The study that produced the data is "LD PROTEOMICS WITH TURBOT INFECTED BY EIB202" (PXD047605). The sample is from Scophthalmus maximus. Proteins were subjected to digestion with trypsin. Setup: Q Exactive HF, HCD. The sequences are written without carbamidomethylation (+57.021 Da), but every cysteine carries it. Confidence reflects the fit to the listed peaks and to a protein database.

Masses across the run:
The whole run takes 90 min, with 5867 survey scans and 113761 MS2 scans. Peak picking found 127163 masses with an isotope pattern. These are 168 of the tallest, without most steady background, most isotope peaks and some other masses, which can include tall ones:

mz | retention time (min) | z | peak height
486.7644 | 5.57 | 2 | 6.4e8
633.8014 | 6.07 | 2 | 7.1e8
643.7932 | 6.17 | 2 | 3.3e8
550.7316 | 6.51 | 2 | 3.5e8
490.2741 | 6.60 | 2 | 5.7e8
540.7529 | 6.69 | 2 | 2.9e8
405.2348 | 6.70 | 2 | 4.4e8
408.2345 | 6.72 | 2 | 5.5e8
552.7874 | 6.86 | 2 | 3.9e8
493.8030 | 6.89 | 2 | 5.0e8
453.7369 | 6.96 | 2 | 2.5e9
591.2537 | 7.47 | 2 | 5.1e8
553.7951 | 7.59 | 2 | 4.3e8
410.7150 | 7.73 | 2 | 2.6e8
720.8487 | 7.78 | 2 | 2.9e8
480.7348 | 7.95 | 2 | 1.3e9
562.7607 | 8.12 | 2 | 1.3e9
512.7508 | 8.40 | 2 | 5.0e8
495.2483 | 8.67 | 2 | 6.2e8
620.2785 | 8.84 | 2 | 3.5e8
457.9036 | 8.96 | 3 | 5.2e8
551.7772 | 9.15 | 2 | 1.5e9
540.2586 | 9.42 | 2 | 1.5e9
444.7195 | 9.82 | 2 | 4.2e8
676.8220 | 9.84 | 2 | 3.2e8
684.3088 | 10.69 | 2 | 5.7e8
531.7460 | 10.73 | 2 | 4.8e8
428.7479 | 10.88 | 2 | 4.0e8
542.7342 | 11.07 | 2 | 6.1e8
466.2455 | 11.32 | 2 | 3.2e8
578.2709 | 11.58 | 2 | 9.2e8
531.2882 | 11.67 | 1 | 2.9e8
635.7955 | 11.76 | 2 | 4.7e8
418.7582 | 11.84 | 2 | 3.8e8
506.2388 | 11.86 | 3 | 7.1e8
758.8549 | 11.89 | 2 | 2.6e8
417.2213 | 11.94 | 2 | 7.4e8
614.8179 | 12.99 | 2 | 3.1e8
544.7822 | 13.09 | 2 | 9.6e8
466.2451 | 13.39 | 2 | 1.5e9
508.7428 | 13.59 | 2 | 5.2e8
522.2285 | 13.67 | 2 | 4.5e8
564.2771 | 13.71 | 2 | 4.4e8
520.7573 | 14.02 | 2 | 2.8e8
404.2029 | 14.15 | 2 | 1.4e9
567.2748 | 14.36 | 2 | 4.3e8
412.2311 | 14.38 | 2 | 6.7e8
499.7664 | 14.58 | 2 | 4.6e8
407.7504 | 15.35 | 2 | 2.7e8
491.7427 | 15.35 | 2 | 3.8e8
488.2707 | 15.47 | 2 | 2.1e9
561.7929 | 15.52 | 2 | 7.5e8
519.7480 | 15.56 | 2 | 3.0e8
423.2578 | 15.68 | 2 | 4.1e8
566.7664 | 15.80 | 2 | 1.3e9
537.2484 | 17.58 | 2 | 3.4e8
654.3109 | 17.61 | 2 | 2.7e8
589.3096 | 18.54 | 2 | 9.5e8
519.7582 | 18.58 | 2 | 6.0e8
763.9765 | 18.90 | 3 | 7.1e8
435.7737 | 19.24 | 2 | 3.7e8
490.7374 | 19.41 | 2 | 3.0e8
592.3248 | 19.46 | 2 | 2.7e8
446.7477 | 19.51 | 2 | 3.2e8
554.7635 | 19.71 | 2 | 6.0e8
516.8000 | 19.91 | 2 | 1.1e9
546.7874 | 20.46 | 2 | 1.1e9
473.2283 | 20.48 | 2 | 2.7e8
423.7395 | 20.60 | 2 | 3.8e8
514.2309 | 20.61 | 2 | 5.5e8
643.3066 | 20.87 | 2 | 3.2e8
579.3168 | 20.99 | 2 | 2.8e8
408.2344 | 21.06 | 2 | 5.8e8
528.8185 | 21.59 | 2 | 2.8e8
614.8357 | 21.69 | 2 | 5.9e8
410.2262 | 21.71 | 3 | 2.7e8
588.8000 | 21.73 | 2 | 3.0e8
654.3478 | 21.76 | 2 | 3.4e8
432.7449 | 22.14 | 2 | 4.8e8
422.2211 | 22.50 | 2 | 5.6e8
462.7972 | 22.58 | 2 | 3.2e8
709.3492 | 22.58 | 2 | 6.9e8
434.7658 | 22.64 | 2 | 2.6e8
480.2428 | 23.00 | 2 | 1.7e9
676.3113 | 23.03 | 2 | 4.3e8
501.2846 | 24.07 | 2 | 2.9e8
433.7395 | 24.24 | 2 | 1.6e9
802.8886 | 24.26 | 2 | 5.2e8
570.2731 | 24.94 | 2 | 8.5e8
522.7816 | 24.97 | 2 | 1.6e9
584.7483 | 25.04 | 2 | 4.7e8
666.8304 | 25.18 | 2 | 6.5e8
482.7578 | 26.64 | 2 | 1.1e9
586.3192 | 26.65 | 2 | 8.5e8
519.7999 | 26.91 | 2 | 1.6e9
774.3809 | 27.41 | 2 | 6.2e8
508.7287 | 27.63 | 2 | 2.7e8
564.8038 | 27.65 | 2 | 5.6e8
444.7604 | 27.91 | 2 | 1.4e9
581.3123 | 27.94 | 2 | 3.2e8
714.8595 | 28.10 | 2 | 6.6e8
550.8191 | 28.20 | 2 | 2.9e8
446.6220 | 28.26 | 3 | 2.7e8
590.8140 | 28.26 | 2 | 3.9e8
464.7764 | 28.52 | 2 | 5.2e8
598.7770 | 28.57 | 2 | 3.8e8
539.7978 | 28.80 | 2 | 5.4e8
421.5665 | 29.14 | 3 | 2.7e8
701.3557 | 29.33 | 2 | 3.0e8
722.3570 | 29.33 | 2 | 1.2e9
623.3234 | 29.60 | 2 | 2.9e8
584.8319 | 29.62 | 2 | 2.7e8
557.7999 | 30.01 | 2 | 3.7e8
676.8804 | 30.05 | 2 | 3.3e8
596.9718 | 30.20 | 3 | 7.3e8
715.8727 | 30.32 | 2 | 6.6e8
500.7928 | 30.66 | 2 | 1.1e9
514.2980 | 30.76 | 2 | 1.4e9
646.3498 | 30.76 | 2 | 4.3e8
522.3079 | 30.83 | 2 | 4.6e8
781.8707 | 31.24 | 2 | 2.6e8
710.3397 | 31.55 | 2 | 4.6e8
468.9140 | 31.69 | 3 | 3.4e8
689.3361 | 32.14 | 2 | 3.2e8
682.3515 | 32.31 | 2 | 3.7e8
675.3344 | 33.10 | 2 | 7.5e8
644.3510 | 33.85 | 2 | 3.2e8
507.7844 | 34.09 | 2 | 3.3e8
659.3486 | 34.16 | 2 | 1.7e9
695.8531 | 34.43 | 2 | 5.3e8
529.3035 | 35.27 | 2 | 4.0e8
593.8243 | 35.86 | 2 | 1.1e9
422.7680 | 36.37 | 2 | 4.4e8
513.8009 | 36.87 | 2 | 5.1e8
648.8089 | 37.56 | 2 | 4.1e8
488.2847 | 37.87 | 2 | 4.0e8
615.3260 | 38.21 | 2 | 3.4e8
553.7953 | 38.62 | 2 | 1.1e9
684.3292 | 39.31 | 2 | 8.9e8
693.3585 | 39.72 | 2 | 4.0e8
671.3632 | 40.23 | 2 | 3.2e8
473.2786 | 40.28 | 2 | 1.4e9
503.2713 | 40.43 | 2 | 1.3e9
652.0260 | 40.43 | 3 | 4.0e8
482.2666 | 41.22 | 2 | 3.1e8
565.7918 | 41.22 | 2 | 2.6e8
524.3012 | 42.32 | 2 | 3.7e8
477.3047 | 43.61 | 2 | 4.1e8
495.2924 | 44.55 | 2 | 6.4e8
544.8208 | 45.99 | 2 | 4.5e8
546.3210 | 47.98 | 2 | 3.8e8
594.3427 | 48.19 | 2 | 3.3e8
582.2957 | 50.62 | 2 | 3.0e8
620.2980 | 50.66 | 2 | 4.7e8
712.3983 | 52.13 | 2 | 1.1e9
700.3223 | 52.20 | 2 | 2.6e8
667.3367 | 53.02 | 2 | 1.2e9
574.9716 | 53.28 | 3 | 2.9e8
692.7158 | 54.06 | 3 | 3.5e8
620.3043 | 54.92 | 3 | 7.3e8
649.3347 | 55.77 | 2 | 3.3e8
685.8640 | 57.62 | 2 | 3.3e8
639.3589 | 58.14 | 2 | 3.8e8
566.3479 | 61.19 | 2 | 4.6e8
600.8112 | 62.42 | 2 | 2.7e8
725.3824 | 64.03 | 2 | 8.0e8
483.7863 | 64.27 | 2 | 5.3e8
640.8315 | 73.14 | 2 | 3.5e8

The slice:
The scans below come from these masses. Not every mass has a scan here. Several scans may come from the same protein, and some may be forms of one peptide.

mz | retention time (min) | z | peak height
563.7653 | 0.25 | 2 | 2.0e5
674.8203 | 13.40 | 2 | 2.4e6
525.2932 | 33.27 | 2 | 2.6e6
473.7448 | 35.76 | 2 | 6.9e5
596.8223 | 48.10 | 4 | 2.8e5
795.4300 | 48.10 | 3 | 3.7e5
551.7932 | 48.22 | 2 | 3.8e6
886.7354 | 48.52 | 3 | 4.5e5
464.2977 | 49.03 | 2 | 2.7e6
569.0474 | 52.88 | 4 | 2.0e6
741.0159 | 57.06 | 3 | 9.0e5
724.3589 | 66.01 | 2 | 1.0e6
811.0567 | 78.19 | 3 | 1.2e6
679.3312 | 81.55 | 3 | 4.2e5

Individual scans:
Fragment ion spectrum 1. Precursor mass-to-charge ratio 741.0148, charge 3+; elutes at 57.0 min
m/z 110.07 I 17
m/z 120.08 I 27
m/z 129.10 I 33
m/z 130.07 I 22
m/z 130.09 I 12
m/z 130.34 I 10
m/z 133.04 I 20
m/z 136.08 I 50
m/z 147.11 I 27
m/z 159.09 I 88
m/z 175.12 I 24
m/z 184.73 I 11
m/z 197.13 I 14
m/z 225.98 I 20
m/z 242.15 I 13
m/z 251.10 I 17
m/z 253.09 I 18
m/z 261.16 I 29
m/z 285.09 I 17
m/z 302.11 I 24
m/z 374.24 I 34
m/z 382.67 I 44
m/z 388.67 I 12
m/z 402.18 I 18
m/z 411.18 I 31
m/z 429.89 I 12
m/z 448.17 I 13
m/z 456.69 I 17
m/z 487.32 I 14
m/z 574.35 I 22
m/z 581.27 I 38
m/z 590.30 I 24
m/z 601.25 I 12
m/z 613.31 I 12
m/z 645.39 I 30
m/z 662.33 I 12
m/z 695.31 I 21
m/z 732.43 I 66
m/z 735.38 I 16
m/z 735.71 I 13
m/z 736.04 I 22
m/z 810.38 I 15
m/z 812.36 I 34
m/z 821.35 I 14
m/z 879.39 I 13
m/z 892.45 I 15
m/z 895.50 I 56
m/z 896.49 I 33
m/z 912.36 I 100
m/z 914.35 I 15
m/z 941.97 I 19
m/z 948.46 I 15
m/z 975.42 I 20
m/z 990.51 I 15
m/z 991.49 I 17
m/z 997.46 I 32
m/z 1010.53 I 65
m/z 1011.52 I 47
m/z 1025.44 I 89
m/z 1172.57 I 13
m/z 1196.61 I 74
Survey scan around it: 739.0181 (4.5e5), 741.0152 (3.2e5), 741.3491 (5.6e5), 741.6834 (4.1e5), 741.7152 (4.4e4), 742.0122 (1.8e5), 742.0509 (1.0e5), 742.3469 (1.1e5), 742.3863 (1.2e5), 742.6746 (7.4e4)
Fragment matches: y1 147.11, y2 261.16, y3 374.24, y4 487.32, y5 574.35, y6 645.39, y7 732.43, y8 895.50, y9 1010.53, y10 1196.61, b2 253.09, b6 581.27, b7 695.31, b9 912.36, b9++ 456.69, b10 1025.44, y1-H2O 129.10, y1-NH3 130.09, y10-NH3++ 590.30, b9-NH3++ 448.17, int YS 251.10, int WD 302.11, Imm-H 110.07, Imm-C(cam) 133.04, Imm-Y 136.08, Imm-W 159.09
Top hit: DHSAGLNCGIWDYSASIINK - confident, 99%

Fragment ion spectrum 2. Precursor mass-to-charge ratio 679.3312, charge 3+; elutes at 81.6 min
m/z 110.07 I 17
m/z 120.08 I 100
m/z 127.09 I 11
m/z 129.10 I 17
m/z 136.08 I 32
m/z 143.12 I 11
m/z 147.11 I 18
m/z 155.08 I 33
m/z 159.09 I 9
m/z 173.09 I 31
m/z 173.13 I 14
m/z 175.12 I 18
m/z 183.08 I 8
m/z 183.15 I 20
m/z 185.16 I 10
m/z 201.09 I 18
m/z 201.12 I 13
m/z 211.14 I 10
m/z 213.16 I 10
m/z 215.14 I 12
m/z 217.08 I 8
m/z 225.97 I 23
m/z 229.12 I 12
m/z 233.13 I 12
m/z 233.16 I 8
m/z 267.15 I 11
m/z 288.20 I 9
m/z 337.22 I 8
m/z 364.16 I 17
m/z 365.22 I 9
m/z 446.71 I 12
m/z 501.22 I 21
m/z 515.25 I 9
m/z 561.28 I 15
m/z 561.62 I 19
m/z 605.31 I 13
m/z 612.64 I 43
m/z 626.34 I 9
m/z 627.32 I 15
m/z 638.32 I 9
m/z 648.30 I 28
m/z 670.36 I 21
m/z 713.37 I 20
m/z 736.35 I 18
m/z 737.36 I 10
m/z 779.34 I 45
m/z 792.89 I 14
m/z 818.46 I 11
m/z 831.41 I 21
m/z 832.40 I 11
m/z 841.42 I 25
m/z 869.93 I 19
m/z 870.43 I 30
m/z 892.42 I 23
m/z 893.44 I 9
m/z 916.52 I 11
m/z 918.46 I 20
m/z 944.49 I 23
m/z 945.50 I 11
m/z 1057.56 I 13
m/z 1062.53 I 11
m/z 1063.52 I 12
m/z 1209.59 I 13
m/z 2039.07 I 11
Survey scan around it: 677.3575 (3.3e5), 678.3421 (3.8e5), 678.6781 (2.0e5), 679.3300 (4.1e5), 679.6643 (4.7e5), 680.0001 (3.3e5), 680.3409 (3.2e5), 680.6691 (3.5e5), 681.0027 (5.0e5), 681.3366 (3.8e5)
Fragment matches: y1 147.11, y3 364.16, y4 501.22, y5 648.30, y6 779.34, y7 892.42, y7++ 446.71, y9 1062.53, y10 1209.59, y10++ 605.31, y12++ 736.35, y13++ 792.89, y14++ 841.42, y15++ 869.93, y16++ 918.46, y16+++ 612.64, b2 201.09, y1-H2O 129.10, y14-H2O++ 832.40, b2-H2O 183.08, a2 173.09, int PG-CO 127.09, int PG 155.08, int PL-CO 183.15, int PL 211.14, int PGPL 365.22, int PGPLFD 627.32, Imm-H 110.07, Imm-F 120.08, y15++ 13C 870.43
Top hit: EAPGPLFDFGLLMFHCGK - confident, 99%

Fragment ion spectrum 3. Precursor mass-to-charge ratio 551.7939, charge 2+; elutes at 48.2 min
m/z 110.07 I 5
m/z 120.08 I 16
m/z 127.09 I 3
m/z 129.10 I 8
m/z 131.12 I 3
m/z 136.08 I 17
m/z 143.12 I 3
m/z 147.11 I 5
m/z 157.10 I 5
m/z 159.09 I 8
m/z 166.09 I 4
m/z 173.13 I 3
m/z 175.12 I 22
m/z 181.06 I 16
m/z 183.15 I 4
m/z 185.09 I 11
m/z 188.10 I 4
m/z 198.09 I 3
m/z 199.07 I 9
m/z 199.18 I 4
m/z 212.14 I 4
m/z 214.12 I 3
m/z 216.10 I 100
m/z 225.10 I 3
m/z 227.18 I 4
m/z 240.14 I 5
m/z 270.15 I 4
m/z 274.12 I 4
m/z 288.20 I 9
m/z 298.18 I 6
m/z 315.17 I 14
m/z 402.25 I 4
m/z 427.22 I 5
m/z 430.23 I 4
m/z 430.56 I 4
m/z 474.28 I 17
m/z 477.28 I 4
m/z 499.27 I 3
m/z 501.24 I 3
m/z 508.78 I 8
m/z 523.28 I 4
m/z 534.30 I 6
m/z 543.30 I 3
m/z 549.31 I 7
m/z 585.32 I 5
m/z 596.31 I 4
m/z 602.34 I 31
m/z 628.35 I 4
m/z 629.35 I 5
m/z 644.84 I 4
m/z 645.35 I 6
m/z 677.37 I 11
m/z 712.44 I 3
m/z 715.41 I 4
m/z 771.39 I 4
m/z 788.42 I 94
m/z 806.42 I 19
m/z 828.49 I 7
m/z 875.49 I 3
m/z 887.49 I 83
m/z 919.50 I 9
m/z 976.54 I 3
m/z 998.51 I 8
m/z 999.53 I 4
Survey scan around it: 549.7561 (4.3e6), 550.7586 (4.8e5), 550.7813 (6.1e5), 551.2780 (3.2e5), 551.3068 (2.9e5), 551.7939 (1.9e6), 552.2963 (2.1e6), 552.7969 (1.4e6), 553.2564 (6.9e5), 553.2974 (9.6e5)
Fragment matches: y1 175.12, y2 288.20, y3 474.28, y4 602.34, y5 788.42, y6 887.49, b2 216.10, b3 315.17, b4 501.24, y4-NH3 585.32, y5-NH3 771.39, b2-H2O 198.09, b2-NH3 199.07, a2 188.10, Imm-W 159.09
Top hit: SQVWQWIR - confident, 99%

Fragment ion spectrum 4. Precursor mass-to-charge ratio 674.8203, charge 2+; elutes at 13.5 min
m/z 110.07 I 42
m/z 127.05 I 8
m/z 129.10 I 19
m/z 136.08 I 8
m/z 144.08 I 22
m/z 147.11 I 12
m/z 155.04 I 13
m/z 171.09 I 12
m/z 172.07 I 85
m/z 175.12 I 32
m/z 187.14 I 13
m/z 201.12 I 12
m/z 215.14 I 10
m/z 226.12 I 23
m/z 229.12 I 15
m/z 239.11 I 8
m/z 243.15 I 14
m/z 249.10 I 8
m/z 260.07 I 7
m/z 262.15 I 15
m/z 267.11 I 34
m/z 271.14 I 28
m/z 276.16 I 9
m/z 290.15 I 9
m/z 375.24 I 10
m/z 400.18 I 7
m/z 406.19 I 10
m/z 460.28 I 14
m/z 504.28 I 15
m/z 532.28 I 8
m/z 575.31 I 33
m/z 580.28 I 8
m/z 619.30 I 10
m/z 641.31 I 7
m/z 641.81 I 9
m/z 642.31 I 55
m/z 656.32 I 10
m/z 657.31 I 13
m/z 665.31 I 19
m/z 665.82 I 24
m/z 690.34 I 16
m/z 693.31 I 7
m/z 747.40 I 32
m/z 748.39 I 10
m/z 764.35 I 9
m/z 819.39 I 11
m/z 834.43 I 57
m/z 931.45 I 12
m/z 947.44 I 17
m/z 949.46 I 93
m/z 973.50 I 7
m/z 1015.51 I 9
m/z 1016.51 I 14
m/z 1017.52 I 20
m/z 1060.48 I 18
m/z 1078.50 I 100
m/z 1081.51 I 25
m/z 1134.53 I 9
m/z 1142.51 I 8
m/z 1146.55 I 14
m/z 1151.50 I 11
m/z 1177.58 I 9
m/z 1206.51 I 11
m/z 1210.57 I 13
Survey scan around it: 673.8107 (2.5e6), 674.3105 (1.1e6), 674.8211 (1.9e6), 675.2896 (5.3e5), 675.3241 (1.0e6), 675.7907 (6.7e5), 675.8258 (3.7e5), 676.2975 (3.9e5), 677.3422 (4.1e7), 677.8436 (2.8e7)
Fragment matches: y1 175.12, y2 262.15, y3 375.24, y4 504.28, y5 575.31, y7 747.40, y8 834.43, y9 949.46, y10 1078.50, y11 1177.58, b2 172.07, b3 271.14, b4 400.18, y9-H2O 931.45, y10-H2O 1060.48, y11-H2O++ 580.28, b2-NH3 155.04, a3 243.15, prec-H2O++ 665.82, int IS 201.12, int VE 229.12
Top hit: GNVEDSATAEISR - confident, 99%

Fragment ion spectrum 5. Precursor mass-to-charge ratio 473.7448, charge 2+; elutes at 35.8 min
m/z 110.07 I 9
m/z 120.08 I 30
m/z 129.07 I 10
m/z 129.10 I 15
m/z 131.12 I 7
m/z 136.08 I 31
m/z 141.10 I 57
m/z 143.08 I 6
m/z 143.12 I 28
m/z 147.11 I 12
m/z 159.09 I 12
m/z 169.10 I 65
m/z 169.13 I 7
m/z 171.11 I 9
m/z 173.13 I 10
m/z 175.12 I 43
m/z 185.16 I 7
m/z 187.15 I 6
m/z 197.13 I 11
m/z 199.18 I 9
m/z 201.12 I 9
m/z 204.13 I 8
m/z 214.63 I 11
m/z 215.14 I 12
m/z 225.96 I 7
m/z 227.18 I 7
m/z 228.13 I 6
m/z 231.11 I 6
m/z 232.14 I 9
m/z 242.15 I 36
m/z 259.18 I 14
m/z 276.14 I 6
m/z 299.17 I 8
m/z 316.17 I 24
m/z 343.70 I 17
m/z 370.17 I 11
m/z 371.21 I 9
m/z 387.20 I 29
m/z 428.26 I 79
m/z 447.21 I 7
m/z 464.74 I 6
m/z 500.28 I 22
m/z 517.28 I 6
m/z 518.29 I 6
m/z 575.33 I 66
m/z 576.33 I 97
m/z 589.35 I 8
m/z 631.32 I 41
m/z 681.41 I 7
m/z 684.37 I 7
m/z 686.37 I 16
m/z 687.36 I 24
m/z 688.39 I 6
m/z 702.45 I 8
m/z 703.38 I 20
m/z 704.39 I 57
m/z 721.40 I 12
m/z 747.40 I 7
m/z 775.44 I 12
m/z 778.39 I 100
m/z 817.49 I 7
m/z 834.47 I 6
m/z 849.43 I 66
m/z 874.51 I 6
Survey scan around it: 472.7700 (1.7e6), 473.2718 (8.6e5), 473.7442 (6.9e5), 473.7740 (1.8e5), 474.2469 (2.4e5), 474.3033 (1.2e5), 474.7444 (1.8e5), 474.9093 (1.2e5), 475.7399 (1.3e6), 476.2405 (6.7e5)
Fragment matches: y1 175.12, y3 387.20, y4 500.28, y5 631.32, y6 778.39, y7 849.43, b2 169.10, b3 316.17, b4 447.21, y3-NH3 370.17, a2 141.10, Imm-F 120.08
Top hit: PAFMLPDR - confident, 99%

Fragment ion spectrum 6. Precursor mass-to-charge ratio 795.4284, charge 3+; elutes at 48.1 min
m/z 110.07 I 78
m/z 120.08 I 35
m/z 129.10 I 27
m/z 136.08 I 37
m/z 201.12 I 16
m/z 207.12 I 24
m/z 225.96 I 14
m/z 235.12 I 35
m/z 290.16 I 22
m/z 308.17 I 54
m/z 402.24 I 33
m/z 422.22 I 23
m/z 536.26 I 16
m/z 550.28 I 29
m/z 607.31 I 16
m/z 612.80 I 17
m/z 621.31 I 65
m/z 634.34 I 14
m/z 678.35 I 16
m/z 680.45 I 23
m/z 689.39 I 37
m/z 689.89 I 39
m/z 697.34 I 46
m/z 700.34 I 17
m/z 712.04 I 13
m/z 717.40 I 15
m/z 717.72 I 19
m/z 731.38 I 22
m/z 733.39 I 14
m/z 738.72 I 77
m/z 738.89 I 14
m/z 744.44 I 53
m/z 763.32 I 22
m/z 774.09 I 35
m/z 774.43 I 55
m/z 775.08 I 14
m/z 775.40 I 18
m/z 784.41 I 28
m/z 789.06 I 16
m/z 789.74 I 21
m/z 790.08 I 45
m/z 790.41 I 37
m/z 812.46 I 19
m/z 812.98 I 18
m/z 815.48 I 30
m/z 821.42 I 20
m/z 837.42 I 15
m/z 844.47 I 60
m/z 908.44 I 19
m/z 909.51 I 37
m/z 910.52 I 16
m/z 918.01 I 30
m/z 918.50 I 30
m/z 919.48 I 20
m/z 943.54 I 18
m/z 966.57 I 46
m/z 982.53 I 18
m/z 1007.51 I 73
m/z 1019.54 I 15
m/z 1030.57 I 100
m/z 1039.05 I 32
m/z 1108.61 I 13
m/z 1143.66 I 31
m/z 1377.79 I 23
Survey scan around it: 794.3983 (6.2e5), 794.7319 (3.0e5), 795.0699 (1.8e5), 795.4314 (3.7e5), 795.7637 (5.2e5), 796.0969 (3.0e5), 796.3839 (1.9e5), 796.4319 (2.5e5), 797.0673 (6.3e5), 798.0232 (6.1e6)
Fragment matches: y6 744.44, y7 815.48, y8 943.54, y9 1030.57, y10 1143.66, y12 1377.79, y12++ 689.39, y15++ 844.47, y16++ 918.01, y18++ 1039.05, y19+++ 738.72, b3 308.17, b4 422.22, b5 550.28, b6 697.34, b8 908.44, b9 1007.51, b11++ 621.31, y6-CH4SO 680.45, y9-CH4SO 966.57, y16-NH3++ 909.51, b3-H2O 290.16, b11-NH3++ 612.80, prec-CH4SO+++ 774.09, prec-NH3+++ 789.74, int IS 201.12, int PH-CO 207.12, int PH 235.12, Imm-H 110.07, Imm-F 120.08, y12++ 13C 689.89, prec-CH4SO+++ 13C 774.43
Top hit: AVHNQFPNVPHISQAPVLM[Oxidation]LR - confident, 98%

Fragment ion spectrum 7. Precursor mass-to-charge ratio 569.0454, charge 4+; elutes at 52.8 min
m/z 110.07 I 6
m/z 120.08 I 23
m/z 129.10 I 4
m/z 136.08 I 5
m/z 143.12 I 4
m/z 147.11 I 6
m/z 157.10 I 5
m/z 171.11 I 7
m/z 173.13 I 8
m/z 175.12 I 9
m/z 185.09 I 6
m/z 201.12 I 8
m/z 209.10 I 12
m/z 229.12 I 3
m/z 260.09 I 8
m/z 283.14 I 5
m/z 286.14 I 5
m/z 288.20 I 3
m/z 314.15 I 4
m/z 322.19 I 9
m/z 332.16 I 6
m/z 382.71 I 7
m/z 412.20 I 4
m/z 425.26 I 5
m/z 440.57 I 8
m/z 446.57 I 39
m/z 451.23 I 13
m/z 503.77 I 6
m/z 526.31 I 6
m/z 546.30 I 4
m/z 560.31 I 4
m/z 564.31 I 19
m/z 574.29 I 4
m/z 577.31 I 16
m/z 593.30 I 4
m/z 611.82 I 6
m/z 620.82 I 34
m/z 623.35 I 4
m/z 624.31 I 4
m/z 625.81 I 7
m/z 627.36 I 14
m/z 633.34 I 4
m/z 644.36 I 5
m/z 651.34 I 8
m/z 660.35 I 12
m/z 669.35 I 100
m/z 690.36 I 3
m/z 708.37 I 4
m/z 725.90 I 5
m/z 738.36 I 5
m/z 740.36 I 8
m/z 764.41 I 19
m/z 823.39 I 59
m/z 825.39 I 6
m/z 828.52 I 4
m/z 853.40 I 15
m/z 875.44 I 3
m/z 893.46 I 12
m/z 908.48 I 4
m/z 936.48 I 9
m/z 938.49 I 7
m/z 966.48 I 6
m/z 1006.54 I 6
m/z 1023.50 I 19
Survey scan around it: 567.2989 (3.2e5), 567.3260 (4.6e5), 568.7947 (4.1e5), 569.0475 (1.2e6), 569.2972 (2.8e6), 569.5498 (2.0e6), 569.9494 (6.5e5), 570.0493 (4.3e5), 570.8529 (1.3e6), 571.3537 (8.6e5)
Fragment matches: y1 175.12, y2 288.20, y3 425.26, y4 526.31, y5 627.36, y6 764.41, y6++ 382.71, y7 893.46, y8 1006.54, y8++ 503.77, y9++ 577.31, y10++ 620.82, y11++ 669.35, y11+++ 446.57, y12++ 725.90, b2 209.10, b3 322.19, b4 451.23, b5 564.31, b6 651.34, b7 708.37, b8 823.39, b8++ 412.20, b9 936.48, y7-H2O 875.44, y10-H2O++ 611.82, y11-H2O++ 660.35, b6-H2O 633.34, b7-H2O 690.36, a6 623.35, int PS-CO 157.10, int LS-CO 173.13, int PS 185.09, int LS 201.12, int DL 229.12, int SGD 260.09, int GDL 286.14, int PSF-H2O 314.15, int PSF 332.16, int PSFLE 574.29, Imm-H 110.07, Imm-F 120.08
Top hit: AHLELSGDLPSFLEHTTHIR - confident, 99%

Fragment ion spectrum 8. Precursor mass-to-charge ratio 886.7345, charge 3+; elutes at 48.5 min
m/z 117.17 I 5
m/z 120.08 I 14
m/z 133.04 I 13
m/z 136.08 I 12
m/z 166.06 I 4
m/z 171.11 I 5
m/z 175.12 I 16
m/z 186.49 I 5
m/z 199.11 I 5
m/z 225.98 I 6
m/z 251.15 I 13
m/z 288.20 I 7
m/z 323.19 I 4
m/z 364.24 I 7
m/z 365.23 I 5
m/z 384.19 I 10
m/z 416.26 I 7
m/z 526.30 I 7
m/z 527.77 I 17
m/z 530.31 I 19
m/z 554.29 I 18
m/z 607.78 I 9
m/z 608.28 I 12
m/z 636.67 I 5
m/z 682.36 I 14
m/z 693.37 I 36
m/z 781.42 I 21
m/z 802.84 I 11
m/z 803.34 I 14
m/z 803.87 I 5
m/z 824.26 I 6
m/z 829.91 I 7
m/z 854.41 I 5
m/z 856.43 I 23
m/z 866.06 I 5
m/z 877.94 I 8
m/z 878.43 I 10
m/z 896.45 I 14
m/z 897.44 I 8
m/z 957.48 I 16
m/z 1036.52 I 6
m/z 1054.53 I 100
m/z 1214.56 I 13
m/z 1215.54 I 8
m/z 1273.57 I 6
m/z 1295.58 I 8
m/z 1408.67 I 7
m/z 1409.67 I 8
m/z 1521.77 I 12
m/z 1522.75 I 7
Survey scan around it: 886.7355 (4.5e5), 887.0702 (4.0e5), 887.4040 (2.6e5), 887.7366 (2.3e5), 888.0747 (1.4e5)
Fragment matches: y1 175.12, y2 288.20, y3 416.26, y4 530.31, y5 693.37, y6 856.43, y7 957.48, y8 1054.53, y8++ 527.77, y9 1214.56, y9++ 607.78, b4 384.19, b6 554.29, b7 682.36, b8 781.42, b9 896.45, b12 1273.57, y8-H2O 1036.52, b9-H2O 878.43, a6 526.30, int GI 171.11, int PT 199.11, Imm-F 120.08, Imm-C(cam) 133.04, Imm-Y 136.08, y9++ 13C 608.28
Top hit: SPAQGIQVDFDDGNCPTYYNQIR - confident, 99%

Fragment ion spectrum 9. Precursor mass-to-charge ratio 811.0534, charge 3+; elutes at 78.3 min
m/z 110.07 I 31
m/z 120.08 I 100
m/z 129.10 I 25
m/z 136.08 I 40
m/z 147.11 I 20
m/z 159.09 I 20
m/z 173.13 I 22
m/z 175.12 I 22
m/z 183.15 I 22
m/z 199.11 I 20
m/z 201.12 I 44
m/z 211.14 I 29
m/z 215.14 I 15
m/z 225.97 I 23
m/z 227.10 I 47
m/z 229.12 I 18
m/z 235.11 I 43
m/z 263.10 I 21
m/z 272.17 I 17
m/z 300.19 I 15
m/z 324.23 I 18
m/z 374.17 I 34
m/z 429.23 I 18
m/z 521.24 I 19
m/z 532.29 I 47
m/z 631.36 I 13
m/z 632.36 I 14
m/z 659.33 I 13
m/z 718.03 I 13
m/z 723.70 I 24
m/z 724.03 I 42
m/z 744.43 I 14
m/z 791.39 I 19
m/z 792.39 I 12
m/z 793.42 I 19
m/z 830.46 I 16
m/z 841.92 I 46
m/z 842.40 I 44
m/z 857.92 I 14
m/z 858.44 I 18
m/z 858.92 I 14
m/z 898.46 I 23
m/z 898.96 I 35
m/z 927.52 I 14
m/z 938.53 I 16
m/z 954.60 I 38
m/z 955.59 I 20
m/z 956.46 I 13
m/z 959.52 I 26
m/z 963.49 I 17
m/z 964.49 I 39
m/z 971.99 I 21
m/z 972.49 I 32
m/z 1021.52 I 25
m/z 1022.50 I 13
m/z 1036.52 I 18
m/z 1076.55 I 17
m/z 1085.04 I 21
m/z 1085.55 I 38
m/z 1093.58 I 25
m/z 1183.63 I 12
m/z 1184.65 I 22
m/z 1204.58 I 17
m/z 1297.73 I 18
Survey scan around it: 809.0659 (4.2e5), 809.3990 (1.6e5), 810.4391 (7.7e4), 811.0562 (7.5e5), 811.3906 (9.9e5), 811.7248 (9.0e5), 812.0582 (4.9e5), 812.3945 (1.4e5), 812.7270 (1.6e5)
Fragment matches: y1 175.12, y10 1204.58, y11++ 659.33, y13++ 791.39, y14++ 841.92, y15++ 898.46, y16++ 971.99, y17++ 1036.52, y18++ 1085.04, y18+++ 723.70, b2 263.10, y16-NH3++ 963.49, y18-NH3++ 1076.55, a2 235.11, int FPE 374.17, Imm-H 110.07, Imm-F 120.08, Imm-Y 136.08, y18+++ 13C 724.03, y15++ 13C 898.96, y16++ 13C 972.49, y18++ 13C 1085.55
Top hit: DFPEFITTYLNQDHTFLSSR - fairly confident, 90%

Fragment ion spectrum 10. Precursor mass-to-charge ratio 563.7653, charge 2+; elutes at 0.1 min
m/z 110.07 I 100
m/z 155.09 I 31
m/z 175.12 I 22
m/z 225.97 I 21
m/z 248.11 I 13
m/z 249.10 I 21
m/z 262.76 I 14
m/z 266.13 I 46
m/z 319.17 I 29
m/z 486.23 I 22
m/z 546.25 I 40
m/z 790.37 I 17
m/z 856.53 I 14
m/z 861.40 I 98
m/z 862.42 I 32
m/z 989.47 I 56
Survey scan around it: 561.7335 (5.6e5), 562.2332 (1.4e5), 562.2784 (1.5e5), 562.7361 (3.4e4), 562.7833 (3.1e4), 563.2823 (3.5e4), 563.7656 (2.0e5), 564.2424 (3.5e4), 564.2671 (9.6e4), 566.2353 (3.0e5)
Fragment matches: y1 175.12, y3 319.17, y7 790.37, y8 861.40, y9 989.47, b2 266.13, y9-H2O++ 486.23, b2-H2O 248.11, b2-NH3 249.10, Imm-H 110.07
Top hit: HQAQVEDGSR - fairly confident, 95%

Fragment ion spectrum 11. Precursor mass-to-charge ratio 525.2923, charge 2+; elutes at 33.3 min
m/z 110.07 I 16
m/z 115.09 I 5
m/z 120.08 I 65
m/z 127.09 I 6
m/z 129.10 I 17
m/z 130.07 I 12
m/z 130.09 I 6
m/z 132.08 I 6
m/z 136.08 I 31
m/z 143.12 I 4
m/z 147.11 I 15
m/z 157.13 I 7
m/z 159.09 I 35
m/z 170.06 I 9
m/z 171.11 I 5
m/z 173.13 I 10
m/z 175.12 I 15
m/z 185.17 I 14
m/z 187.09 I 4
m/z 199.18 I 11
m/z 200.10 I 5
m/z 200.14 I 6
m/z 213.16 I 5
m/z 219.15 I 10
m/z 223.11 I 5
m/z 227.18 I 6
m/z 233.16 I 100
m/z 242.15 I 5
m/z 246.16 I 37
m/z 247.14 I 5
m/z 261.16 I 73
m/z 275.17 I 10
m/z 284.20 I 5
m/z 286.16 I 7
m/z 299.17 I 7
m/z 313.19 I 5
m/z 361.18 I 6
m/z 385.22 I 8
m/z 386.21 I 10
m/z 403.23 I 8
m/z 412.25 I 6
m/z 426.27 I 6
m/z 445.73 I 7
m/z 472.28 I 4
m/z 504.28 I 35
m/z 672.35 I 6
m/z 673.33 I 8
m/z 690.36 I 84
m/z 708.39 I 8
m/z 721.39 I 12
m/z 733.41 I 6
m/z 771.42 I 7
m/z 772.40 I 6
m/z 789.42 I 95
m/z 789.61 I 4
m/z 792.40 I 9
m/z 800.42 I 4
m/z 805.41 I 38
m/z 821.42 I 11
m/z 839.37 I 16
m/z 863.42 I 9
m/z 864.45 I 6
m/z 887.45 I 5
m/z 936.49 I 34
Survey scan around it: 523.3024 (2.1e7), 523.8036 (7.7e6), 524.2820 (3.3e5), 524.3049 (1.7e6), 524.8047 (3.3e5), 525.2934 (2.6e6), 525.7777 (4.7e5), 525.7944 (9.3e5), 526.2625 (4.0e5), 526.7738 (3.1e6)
Fragment matches: y1 147.11, y2 275.17, y3 403.23, y4 504.28, y5 690.36, y6 789.42, y7 936.49, b2 261.16, y1-H2O 129.10, y1-NH3 130.09, y3-H2O 385.22, y3-NH3 386.21, y5-H2O 672.35, y5-NH3 673.33, y6-H2O 771.42, y6-NH3 772.40, a2 233.16, int FV-CO 219.15, int FV 247.14, int VW 286.16, Imm-F 120.08, Imm-W 159.09
Top hit: IFVWTQQK - confident, 99%

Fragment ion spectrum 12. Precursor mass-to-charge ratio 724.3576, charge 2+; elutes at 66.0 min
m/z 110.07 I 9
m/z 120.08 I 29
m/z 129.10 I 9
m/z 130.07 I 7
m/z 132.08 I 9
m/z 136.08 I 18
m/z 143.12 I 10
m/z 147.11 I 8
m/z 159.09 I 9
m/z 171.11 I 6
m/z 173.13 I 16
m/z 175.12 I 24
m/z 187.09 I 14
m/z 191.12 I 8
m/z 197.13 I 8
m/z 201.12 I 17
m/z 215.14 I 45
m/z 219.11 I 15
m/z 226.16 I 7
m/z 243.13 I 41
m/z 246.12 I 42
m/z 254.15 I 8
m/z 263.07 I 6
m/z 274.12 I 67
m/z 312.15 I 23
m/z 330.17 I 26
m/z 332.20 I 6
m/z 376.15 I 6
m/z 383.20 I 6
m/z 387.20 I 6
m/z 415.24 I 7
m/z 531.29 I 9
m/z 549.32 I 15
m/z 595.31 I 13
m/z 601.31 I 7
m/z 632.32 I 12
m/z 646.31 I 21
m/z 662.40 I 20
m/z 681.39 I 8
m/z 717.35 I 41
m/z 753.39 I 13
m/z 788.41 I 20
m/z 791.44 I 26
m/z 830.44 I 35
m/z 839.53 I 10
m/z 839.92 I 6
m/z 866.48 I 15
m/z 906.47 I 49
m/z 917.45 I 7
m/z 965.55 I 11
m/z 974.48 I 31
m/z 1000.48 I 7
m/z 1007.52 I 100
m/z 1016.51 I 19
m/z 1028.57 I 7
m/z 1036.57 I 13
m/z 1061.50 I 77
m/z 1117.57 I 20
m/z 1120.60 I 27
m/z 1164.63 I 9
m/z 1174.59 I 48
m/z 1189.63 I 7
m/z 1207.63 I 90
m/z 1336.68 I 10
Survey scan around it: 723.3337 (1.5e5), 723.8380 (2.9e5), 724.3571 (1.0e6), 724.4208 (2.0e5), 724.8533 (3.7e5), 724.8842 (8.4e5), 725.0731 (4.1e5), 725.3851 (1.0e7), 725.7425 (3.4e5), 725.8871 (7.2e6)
Fragment matches: y1 175.12, y4 632.32, y6 788.41, y7 917.45, y8 974.48, y9 1061.50, y10 1174.59, b2 274.12, b3 387.20, a2 246.12, Imm-F 120.08, Imm-Y 136.08, Imm-W 159.09
Top hit: SWLSGEGVFFYR - confident, 99%

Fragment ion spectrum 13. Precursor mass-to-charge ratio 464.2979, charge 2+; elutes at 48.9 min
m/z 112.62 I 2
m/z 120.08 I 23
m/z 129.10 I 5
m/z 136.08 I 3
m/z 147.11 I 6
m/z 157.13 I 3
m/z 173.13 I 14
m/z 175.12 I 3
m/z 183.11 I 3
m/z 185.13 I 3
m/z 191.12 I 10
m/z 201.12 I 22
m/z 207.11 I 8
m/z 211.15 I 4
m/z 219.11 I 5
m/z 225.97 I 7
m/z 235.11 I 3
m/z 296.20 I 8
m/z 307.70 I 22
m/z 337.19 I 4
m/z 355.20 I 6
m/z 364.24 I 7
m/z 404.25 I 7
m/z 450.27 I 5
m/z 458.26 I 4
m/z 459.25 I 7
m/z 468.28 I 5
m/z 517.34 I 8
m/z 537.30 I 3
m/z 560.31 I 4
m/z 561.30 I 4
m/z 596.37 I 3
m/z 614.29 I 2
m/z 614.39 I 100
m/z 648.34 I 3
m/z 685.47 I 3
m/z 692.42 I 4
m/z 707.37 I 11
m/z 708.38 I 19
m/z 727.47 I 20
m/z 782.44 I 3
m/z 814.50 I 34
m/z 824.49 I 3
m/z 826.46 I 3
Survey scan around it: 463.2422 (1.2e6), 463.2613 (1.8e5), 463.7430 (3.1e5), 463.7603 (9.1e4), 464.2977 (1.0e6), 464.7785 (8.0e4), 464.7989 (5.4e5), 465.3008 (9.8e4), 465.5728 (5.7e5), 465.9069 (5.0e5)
Fragment matches: y1 147.11, y4 404.25, y5 517.34, y6 614.39, y6++ 307.70, y7 727.47, y7++ 364.24, y8 814.50, b2 201.12, y1-H2O 129.10, y6-H2O 596.37, b2-H2O 183.11, b3-H2O 296.20, a2 173.13, int LP 211.15, int PLGS 355.20, int PLGSI 468.28
Top hit: LSLPLGSIK - fairly confident, 95%

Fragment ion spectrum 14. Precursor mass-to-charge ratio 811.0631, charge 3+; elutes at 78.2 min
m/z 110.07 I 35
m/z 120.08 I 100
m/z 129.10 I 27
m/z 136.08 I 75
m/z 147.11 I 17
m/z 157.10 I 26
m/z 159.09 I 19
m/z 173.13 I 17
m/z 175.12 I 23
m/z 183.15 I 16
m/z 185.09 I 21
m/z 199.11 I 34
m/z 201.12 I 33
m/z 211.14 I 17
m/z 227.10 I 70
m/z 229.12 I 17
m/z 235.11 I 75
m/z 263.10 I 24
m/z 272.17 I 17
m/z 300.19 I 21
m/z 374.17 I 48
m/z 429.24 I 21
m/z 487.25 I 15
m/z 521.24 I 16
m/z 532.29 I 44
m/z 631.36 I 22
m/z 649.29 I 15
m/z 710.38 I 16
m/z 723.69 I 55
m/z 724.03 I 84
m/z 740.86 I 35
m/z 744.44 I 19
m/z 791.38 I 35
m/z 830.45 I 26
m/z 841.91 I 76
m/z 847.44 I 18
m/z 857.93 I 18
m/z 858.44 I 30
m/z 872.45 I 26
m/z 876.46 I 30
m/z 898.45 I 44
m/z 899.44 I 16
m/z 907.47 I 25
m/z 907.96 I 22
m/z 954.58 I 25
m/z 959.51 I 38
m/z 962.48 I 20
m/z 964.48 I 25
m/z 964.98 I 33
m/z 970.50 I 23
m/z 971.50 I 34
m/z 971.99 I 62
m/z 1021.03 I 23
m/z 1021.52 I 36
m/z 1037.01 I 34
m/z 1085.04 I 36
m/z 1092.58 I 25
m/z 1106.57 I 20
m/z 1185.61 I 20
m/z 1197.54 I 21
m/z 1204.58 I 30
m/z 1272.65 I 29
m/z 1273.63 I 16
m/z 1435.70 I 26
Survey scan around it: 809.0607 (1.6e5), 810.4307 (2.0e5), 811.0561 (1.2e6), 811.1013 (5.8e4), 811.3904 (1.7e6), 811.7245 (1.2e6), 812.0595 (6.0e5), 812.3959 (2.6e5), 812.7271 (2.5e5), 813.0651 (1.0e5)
Same precursor as scan 9 and at about the same time. Shared peaks include that scan's y1, y10, y13++, y14++, y15++, y16++, y18++ and y18+++.
Fragment matches: y1 175.12, y6 710.38, y7 847.44, y8 962.48, y10 1204.58, y12++ 740.86, y13++ 791.38, y14++ 841.91, y15++ 898.45, y16++ 971.99, y18++ 1085.04, y18+++ 723.69, b2 263.10, a2 235.11, int FPE 374.17, int PEFI 487.25, int FPEF 521.24, Imm-H 110.07, Imm-F 120.08, Imm-Y 136.08, y18+++ 13C 724.03
Top hit: DFPEFITTYLNQDHTFLSSR - fairly confident, 90%

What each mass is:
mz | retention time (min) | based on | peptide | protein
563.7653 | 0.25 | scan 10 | HQAQVEDGSR | ugl
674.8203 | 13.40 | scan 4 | GNVEDSATAEISR | ugl
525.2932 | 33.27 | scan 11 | IFVWTQQK | ugl
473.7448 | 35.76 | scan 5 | PAFMLPDR | ugl
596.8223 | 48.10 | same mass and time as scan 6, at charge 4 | AVHNQFPNVPHISQAPVLM[Oxidation]LR | ugl
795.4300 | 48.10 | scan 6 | AVHNQFPNVPHISQAPVLM[Oxidation]LR | ugl
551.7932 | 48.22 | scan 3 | SQVWQWIR | ugl
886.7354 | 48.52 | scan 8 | SPAQGIQVDFDDGNCPTYYNQIR | ugl
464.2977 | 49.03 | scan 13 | LSLPLGSIK | ugl
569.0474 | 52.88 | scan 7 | AHLELSGDLPSFLEHTTHIR | ugl
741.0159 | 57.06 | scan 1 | DHSAGLNCGIWDYSASIINK | ugl
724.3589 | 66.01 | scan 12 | SWLSGEGVFFYR | ugl
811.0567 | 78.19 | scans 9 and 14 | DFPEFITTYLNQDHTFLSSR | ugl
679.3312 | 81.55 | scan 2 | EAPGPLFDFGLLMFHCGK | ugl

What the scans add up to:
- Scans 1, 2, 3, 4, 5, 6, 7, 8, 9, 10, 11, 12, 13 and 14: 13 peptides of malate synthase (ugl, A0A8D3BK32). These scans cover residues 55-74, 112-134, 142-162, 179-196, 224-240, 263-282, 287-294, 428-470 and 515-534 of its 551 residues.